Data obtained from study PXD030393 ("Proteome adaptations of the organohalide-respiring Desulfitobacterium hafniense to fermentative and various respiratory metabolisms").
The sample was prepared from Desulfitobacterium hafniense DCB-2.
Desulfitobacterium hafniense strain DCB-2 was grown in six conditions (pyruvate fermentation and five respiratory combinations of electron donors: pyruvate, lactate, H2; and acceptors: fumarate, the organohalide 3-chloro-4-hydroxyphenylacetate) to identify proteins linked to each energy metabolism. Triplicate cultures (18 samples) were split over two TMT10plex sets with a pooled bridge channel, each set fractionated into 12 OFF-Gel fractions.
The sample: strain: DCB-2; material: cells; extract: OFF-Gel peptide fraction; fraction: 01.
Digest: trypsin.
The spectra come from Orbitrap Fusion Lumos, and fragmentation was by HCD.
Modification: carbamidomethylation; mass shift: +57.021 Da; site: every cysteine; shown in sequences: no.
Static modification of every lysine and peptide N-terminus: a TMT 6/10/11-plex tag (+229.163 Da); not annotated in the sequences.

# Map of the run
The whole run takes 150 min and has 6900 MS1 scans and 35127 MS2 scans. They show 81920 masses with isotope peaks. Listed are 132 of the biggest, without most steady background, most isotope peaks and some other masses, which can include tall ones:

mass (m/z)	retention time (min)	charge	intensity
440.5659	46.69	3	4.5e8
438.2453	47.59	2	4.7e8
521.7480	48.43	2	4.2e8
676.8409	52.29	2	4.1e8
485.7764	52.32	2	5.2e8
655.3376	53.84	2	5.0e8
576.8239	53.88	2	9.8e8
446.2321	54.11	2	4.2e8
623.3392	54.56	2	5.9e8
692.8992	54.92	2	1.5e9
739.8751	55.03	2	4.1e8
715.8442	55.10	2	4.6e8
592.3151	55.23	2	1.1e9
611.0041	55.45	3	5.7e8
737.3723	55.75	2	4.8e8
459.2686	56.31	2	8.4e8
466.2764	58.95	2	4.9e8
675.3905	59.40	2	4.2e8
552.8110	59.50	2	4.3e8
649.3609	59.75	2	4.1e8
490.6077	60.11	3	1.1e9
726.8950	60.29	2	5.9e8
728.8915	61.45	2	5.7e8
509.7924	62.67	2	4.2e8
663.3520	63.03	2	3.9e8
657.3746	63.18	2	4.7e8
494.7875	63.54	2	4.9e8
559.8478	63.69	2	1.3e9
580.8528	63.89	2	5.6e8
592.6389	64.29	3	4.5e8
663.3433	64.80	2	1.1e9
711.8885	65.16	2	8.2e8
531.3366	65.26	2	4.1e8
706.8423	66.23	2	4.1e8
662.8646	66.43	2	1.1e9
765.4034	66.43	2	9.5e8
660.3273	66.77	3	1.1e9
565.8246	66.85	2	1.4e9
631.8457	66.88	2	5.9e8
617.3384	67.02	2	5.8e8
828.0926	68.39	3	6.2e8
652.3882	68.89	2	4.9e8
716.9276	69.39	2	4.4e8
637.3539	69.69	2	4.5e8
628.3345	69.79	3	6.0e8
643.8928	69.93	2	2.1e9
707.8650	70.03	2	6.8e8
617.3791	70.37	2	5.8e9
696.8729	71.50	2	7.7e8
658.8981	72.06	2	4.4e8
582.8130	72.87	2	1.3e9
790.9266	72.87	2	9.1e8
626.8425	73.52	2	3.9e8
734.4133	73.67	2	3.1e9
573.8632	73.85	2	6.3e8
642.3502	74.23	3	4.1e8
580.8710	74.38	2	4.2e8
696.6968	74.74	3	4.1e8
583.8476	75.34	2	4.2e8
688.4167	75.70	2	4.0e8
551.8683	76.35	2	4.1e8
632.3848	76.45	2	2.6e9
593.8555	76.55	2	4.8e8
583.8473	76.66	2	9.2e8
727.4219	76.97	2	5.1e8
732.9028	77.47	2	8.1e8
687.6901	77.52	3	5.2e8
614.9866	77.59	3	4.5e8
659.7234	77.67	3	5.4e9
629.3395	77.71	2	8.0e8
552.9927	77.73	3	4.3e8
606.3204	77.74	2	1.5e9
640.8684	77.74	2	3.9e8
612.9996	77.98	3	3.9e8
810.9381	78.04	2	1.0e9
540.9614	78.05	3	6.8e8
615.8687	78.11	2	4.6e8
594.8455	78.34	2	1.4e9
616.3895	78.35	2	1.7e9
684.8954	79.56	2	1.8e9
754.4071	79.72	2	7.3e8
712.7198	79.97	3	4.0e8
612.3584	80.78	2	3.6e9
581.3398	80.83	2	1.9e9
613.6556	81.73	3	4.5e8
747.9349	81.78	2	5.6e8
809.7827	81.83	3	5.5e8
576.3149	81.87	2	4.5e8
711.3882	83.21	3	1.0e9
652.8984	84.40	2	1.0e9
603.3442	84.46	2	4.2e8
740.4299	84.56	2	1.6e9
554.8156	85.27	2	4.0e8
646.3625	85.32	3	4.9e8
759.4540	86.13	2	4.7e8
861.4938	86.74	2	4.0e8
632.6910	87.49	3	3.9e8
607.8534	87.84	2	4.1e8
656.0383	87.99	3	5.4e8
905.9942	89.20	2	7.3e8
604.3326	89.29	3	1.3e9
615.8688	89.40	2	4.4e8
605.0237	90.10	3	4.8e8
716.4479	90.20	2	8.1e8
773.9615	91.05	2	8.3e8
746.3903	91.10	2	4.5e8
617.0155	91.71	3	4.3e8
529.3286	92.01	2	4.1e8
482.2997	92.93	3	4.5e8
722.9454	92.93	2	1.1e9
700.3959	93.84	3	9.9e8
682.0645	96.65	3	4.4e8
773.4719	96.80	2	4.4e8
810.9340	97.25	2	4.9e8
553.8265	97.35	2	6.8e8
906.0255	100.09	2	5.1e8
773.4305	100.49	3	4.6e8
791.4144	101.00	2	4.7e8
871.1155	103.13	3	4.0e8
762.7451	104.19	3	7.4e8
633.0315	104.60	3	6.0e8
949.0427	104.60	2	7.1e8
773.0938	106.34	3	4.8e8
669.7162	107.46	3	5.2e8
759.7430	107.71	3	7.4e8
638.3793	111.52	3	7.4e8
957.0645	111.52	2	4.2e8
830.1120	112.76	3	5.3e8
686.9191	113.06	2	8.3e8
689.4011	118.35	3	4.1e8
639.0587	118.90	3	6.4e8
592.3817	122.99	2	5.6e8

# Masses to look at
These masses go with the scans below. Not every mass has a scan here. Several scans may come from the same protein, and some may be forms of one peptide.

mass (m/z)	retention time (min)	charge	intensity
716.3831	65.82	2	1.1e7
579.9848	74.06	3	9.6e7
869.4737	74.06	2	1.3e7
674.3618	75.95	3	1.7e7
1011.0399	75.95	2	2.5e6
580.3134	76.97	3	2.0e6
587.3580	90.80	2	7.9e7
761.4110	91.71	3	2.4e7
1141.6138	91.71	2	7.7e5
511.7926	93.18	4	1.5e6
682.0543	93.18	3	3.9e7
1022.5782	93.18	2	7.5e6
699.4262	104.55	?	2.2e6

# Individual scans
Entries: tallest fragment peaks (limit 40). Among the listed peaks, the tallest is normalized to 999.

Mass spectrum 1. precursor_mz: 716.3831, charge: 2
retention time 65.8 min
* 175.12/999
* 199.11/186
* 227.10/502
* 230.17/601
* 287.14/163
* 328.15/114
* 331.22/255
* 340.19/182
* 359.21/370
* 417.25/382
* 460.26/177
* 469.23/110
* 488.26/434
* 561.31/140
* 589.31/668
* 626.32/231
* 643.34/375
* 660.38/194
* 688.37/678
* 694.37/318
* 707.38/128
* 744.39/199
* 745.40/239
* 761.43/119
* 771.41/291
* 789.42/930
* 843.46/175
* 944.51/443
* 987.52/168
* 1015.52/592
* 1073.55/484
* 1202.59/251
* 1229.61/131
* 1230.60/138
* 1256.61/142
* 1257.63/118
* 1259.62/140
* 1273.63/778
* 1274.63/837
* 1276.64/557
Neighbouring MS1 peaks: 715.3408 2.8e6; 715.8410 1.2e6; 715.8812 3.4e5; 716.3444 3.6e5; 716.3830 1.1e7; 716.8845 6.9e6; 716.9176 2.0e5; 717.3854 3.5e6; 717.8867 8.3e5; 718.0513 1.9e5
Ion assignments: 175.12 y1, 417.25 y3, 643.34 y5, 744.39 y6, 843.46 y7, 944.51 y8, 1073.55 y9, 359.21 b1, 488.26 b2, 589.31 b3, 688.37 b4, 789.42 b5, 1015.52 b7, 287.14 y2-NH3, 626.32 y5-NH3, 771.41 b5-H2O, 331.22 a1, 460.26 a2, 561.31 a3, 660.38 a4, 761.43 a5, 987.52 a7, 707.38 precursor-H2O^2, 199.11 int TP, 227.10 int PE, 328.15 int TPE, 340.19 int PEI, 469.23 int PEIE, 230.17 intact tag
Candidates, best first:
1) EETVTPEIER, probability 99%
Protein: ATP-dependent protease ATPase subunit HslU (hslU, B8FRG8)

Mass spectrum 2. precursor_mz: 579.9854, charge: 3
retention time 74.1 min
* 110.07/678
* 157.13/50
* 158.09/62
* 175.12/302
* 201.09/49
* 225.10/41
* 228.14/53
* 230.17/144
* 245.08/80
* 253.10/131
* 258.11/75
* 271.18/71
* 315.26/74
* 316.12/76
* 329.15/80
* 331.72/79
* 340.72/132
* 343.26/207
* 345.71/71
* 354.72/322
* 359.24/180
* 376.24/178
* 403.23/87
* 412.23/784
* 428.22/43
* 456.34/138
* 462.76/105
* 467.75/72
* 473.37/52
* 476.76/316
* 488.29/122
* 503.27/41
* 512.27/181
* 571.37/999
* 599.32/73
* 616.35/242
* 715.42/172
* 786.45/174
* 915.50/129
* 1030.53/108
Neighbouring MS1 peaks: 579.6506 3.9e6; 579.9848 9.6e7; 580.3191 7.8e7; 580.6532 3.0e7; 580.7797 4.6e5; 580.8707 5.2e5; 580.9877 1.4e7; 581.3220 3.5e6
Ion assignments: 175.12 y1, 359.24 y3, 488.29 y4, 616.35 y5, 715.42 y6, 786.45 y7, 915.50 y8, 1030.53 y9, 343.26 b1, 456.34 b2, 571.37 b3, 354.72 b4^2, 412.23 b5^2, 476.76 b6^2, 512.27 b7^2, 158.09 y1-NH3, 271.18 y2-NH3, 599.32 y5-NH3, 345.71 b4-H2O^2, 403.23 b5-H2O^2, 467.75 b6-H2O^2, 503.27 b7-H2O^2, 315.26 a1, 201.09 int EA, 225.10 int DH-CO, 228.14 int VQ, 245.08 int DE, 253.10 int DH, 258.11 int QE, 316.12 int DEA, 329.15 int QEA, 428.22 int EAVQ, 110.07 imm(H), 230.17 intact tag
Candidates, best first:
1) LIDHDEAVQEAIR, probability 99%
Protein: ATP-dependent protease ATPase subunit HslU (hslU, B8FRG8)

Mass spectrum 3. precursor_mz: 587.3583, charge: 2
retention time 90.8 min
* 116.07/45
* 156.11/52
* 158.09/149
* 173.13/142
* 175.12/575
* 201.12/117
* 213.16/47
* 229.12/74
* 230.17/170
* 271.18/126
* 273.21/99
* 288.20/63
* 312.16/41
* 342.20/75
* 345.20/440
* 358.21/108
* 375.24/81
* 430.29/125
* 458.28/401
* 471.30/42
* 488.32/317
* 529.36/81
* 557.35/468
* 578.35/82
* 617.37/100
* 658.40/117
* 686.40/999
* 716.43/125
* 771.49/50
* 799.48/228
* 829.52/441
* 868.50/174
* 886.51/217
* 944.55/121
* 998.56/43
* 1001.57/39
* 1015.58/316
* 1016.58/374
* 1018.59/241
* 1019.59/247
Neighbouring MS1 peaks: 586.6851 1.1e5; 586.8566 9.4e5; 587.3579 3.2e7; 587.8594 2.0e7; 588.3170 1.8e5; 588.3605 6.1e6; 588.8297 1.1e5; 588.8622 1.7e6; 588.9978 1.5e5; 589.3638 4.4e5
Ion assignments: 175.12 y1, 288.20 y2, 375.24 y3, 488.32 y4, 617.37 y5, 716.43 y6, 829.52 y7, 345.20 b1, 458.28 b2, 557.35 b3, 686.40 b4, 799.48 b5, 886.51 b6, 158.09 y1-NH3, 271.18 y2-NH3, 358.21 y3-NH3, 471.30 y4-NH3, 868.50 b6-H2O, 430.29 a2, 529.36 a3, 658.40 a4, 771.49 a5, 578.35 precursor-H2O^2, 173.13 int IS-CO, 201.12 int IS, 213.16 int LV, 229.12 int VE, 342.20 int LVE, 230.17 intact tag
Candidates, best first:
1) DLVEISLR, probability 99%
Protein: ATP-dependent protease ATPase subunit HslU (hslU, B8FRG8)

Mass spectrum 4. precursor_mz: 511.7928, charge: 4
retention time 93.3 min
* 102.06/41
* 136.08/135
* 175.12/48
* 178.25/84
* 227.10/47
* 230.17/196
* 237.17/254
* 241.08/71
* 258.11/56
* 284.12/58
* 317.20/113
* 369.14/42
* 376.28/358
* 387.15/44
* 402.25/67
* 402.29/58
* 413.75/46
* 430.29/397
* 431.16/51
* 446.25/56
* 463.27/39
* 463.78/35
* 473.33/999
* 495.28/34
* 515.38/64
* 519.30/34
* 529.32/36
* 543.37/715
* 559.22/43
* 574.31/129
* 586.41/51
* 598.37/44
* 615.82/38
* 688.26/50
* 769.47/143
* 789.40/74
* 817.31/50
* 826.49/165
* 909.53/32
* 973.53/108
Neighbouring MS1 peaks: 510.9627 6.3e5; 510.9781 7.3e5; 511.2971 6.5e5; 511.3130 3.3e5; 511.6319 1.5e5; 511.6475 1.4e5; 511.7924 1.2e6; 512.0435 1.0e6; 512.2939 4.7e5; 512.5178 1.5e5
Ion assignments: 376.28 y1, 473.33 y2, 237.17 y2^2, 586.41 y3, 317.20 b1, 430.29 b2, 543.37 b3, 769.47 b5, 826.49 b6, 973.53 b7, 909.53 b7-CH4SO, 402.29 a2, 515.38 a3, 227.10 int PE, 258.11 int QE, 284.12 int PEG, 369.14 int QEE-H2O, 387.15 int QEE, 431.16 int PEGM[+15.9949], 559.22 int PEGM[+15.9949]Q, 688.26 int PEGM[+15.9949]QE, 102.06 imm(E), 230.17 intact tag
Candidates, best first:
1) SLLPEGM[+15.9949]QEEVLPK, probability 99%
Protein: ATP-dependent protease ATPase subunit HslU (hslU, B8FRG8)

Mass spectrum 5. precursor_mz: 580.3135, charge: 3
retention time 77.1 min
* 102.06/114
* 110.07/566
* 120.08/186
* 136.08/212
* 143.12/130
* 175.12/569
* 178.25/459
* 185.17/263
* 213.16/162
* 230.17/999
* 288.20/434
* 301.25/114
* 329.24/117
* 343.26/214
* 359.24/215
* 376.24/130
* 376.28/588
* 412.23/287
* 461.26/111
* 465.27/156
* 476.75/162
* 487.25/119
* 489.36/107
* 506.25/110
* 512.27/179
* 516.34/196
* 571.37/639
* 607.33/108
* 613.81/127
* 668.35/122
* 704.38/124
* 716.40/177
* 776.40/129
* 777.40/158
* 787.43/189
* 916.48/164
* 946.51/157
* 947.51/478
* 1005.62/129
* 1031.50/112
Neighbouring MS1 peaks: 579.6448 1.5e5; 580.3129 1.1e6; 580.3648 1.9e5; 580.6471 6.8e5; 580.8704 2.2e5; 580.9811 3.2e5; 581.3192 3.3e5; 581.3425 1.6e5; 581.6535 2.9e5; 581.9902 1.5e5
Compared with scan 2, this peptide measures about 0.98 Da heavier. Shared peaks include that scan's b1, b3, b5^2, b6^2, b7^2, y1 and y3. Moved by the same mass: scan 2's y6 to 716.40, y7 to 787.43, y8 to 916.48, y9 to 1031.50.
Ion assignments: 175.12 y1, 288.20 y2, 359.24 y3, 716.40 y6, 787.43 y7, 916.48 y8, 1031.50 y9, 343.26 b1, 571.37 b3, 412.23 b5^2, 476.75 b6^2, 512.27 b7^2, 102.06 imm(E), 110.07 imm(H), 230.17 intact tag
Candidates, best first:
1) LIDHDEAVQ[+0.9840]EAIR, probability 95%
Protein: ATP-dependent protease ATPase subunit HslU (hslU, B8FRG8)

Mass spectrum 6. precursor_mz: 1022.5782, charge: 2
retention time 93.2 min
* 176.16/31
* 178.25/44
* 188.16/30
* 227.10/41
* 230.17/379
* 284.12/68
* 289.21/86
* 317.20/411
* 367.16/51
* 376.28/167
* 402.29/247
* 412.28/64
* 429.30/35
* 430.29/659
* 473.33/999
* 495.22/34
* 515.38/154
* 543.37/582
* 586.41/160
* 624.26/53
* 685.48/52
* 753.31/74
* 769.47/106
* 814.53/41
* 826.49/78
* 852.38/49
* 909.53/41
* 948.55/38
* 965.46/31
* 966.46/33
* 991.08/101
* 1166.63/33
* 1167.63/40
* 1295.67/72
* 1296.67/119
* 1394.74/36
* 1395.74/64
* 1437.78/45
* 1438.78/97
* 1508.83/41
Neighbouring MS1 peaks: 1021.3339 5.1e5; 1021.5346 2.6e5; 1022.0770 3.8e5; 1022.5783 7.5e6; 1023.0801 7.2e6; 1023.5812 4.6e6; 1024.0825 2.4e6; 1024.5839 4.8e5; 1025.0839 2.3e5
The same neutral mass as scan 4, at another charge and at about the same time. Recurring here: that scan's b1, b2, b3, b5, b6, y1, y2 and y3.
Ion assignments: 376.28 y1, 473.33 y2, 586.41 y3, 685.48 y4, 814.53 y5, 317.20 b1, 430.29 b2, 543.37 b3, 769.47 b5, 826.49 b6, 1437.78 y11-CH4SO, 412.28 b2-H2O, 909.53 b7-CH4SO, 1166.63 b9-CH4SO, 1295.67 b10-CH4SO, 1394.74 b11-CH4SO, 289.21 a1, 402.29 a2, 515.38 a3, 227.10 int PE, 284.12 int PEG, 230.17 intact tag, 1167.63 b9-CH4SO M+1
Candidates, best first:
1) SLLPEGM[+15.9949]QEEVLPK, probability 99%
Protein: ATP-dependent protease ATPase subunit HslU (hslU, B8FRG8)

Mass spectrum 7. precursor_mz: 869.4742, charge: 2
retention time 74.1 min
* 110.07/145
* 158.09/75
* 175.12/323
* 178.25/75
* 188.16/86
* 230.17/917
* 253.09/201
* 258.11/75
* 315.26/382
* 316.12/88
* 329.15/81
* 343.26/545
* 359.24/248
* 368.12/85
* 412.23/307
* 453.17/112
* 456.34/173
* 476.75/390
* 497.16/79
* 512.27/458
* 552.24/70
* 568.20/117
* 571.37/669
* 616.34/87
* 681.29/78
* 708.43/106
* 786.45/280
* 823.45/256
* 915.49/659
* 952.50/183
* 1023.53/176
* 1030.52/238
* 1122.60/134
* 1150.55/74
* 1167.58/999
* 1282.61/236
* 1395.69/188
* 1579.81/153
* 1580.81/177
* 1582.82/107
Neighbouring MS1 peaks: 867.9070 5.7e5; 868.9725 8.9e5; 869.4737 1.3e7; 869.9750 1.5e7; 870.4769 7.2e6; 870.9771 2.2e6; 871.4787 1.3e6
Same neutral mass as scan 2, in a different charge state and at about the same time. The peaks in common include scan 2's b6^2, b7^2, y1, y3, y5, y7, y8 and y9.
Ion assignments: 175.12 y1, 359.24 y3, 616.34 y5, 786.45 y7, 915.49 y8, 1030.52 y9, 1167.58 y10, 1282.61 y11, 1395.69 y12, 343.26 b1, 456.34 b2, 571.37 b3, 708.43 b4, 823.45 b5, 952.50 b6, 476.75 b6^2, 1023.53 b7, 512.27 b7^2, 1122.60 b8, 158.09 y1-NH3, 1150.55 y10-NH3, 315.26 a1, 253.09 int DH, 258.11 int QE, 316.12 int DEA, 329.15 int QEA, 368.12 int DHD, 453.17 int HDEA, 497.16 int DHDE, 110.07 imm(H), 230.17 intact tag
Candidates, best first:
1) LIDHDEAVQEAIR, probability 99%
Protein: ATP-dependent protease ATPase subunit HslU (hslU, B8FRG8)

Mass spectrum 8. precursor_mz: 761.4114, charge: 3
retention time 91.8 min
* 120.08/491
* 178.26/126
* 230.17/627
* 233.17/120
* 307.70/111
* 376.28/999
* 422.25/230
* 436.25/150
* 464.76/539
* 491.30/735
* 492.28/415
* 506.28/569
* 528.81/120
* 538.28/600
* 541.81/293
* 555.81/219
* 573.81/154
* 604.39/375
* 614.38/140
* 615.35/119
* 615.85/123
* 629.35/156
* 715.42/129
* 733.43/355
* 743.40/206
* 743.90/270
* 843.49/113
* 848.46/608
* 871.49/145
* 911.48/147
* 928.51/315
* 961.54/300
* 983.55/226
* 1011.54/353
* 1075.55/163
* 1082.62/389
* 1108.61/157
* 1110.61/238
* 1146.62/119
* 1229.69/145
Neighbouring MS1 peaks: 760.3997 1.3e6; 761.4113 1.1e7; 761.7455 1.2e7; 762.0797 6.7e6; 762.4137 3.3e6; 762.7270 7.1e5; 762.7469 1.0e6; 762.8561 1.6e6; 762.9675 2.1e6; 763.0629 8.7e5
Ion assignments: 376.28 y1, 491.30 y2, 604.39 y3, 733.43 y4, 848.46 y5, 961.54 y6, 1108.61 y7, 614.38 b3, 307.70 b3^2, 871.49 b5, 436.25 b5^2, 928.51 b6, 464.76 b6^2, 1075.55 b7, 538.28 b7^2, 715.42 y4-H2O, 911.48 b6-NH3, 1011.54 b7-CH4SO, 1110.61 b8-CH4SO, 843.49 a5, 120.08 imm(F), 230.17 intact tag
Candidates, best first:
1) RVEQEGM[+15.9949]VFLDEIDK, probability 99%
Protein: ATP-dependent protease ATPase subunit HslU (hslU, B8FRG8)

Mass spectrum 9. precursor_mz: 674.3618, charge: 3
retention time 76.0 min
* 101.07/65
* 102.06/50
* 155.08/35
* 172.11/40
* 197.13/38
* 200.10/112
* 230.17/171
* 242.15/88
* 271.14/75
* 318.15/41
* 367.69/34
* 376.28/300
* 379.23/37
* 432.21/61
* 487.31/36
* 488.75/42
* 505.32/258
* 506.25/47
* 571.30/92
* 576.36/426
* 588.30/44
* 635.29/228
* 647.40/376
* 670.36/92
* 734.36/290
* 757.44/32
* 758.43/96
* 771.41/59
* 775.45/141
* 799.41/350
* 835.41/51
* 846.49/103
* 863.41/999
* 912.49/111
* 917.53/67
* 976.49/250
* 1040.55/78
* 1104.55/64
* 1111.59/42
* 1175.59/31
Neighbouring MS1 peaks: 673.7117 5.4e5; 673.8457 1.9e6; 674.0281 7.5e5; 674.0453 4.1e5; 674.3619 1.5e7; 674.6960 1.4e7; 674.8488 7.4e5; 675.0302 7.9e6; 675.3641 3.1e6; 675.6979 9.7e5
Ion assignments: 376.28 y1, 505.32 y2, 576.36 y3, 647.40 y4, 775.45 y5, 846.49 y6, 917.53 y7, 506.25 b2, 635.29 b3, 734.36 b4, 863.41 b5, 976.49 b6, 1104.55 b7, 1175.59 b8, 487.31 y2-H2O, 757.44 y5-H2O, 379.23 y5-H2O^2, 571.30 b3-CH4SO, 670.36 b4-CH4SO, 799.41 b5-CH4SO, 912.49 b6-CH4SO, 1040.55 b7-CH4SO, 1111.59 b8-CH4SO, 835.41 a5, 172.11 int QA-CO, 200.10 int QA, 242.15 int IQ, 271.14 int QAA, 101.07 imm(Q), 102.06 imm(E), 230.17 intact tag
Candidates, best first:
1) M[+15.9949]EEVEIQAAQAAEK, probability 99%
Protein: ATP-dependent protease ATPase subunit HslU (hslU, B8FRG8)

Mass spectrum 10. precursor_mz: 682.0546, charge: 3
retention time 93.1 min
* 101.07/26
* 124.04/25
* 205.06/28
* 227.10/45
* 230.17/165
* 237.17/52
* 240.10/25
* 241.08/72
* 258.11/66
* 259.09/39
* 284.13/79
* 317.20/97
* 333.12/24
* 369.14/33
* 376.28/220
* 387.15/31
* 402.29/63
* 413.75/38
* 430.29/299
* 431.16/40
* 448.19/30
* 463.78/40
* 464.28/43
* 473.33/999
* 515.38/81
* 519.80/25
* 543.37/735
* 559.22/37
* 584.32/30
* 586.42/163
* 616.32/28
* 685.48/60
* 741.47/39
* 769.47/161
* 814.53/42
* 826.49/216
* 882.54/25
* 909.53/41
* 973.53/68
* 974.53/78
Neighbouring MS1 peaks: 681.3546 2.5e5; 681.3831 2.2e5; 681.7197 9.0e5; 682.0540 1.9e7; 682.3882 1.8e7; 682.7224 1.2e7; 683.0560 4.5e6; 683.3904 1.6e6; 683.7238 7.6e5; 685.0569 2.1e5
The same neutral mass as scan 4, at another charge and at about the same time. Shared peaks include scan 4's b3, b5, b6, b7, y1, y2, y2^2 and y3.
Ion assignments: 376.28 y1, 473.33 y2, 237.17 y2^2, 586.42 y3, 685.48 y4, 814.53 y5, 317.20 b1, 430.29 b2, 543.37 b3, 769.47 b5, 826.49 b6, 973.53 b7, 909.53 b7-CH4SO, 402.29 a2, 515.38 a3, 741.47 a5, 205.06 int GM[+15.9949], 227.10 int PE, 240.10 int QE-H2O, 241.08 int EE-H2O, 258.11 int QE, 259.09 int EE, 284.13 int PEG, 333.12 int GM[+15.9949]Q, 369.14 int QEE-H2O, 387.15 int QEE, 431.16 int PEGM[+15.9949], 559.22 int PEGM[+15.9949]Q, 101.07 imm(Q), 230.17 intact tag, 974.53 b7 M+1
Candidates, best first:
1) SLLPEGM[+15.9949]QEEVLPK, probability 99%
Protein: ATP-dependent protease ATPase subunit HslU (hslU, B8FRG8)

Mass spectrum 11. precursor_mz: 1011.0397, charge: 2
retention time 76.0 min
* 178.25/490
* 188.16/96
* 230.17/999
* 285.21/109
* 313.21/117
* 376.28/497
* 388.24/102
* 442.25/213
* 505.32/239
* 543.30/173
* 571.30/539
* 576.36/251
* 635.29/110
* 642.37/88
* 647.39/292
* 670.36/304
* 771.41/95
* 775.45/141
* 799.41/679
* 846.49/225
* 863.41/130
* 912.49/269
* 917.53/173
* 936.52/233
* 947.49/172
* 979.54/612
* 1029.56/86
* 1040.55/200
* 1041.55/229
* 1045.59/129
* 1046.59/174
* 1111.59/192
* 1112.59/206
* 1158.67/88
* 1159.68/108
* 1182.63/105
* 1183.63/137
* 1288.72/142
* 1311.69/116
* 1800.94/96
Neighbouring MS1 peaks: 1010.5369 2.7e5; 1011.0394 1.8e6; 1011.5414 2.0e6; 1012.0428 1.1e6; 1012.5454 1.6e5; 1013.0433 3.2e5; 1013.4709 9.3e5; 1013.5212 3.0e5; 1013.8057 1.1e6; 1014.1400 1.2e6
The same neutral mass as scan 9, at another charge and at about the same time. Shared peaks include scan 9's b5, y1, y2, y3, y4, y5, y6 and y7.
Ion assignments: 376.28 y1, 505.32 y2, 576.36 y3, 647.39 y4, 775.45 y5, 846.49 y6, 917.53 y7, 1045.59 y8, 1158.67 y9, 635.29 b3, 863.41 b5, 442.25 b2-CH4SO, 571.30 b3-CH4SO, 670.36 b4-CH4SO, 799.41 b5-CH4SO, 912.49 b6-CH4SO, 1040.55 b7-CH4SO, 1111.59 b8-CH4SO, 1182.63 b9-CH4SO, 230.17 intact tag, 1041.55 b7-CH4SO M+1, 1112.59 b8-CH4SO M+1, 1159.68 y9 M+1, 1183.63 b9-CH4SO M+1
Candidates, best first:
1) M[+15.9949]EEVEIQAAQAAEK, probability 99%
Protein: ATP-dependent protease ATPase subunit HslU (hslU, B8FRG8)

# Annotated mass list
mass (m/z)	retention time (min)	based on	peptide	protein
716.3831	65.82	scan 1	EETVTPEIER	hslU
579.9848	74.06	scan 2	LIDHDEAVQEAIR	hslU
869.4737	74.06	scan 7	LIDHDEAVQEAIR	hslU
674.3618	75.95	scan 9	M[+15.9949]EEVEIQAAQAAEK	hslU
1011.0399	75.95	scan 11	M[+15.9949]EEVEIQAAQAAEK	hslU
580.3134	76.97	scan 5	LIDHDEAVQ[+0.9840]EAIR	hslU
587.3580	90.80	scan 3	DLVEISLR	hslU
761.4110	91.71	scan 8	RVEQEGM[+15.9949]VFLDEIDK	hslU
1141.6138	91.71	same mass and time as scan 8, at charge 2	RVEQEGM[+15.9949]VFLDEIDK	hslU
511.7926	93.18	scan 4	SLLPEGM[+15.9949]QEEVLPK	hslU
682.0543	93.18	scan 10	SLLPEGM[+15.9949]QEEVLPK	hslU
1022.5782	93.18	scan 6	SLLPEGM[+15.9949]QEEVLPK	hslU
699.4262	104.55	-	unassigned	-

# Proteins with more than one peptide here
- Scans 1, 2, 3, 4, 5, 6, 7, 8, 9, 10 and 11: 6 peptides of ATP-dependent protease ATPase subunit HslU (hslU, B8FRG8). These scans cover residues 38-51, 102-109, 116-129, 160-169 and 247-274 of its 458 residues.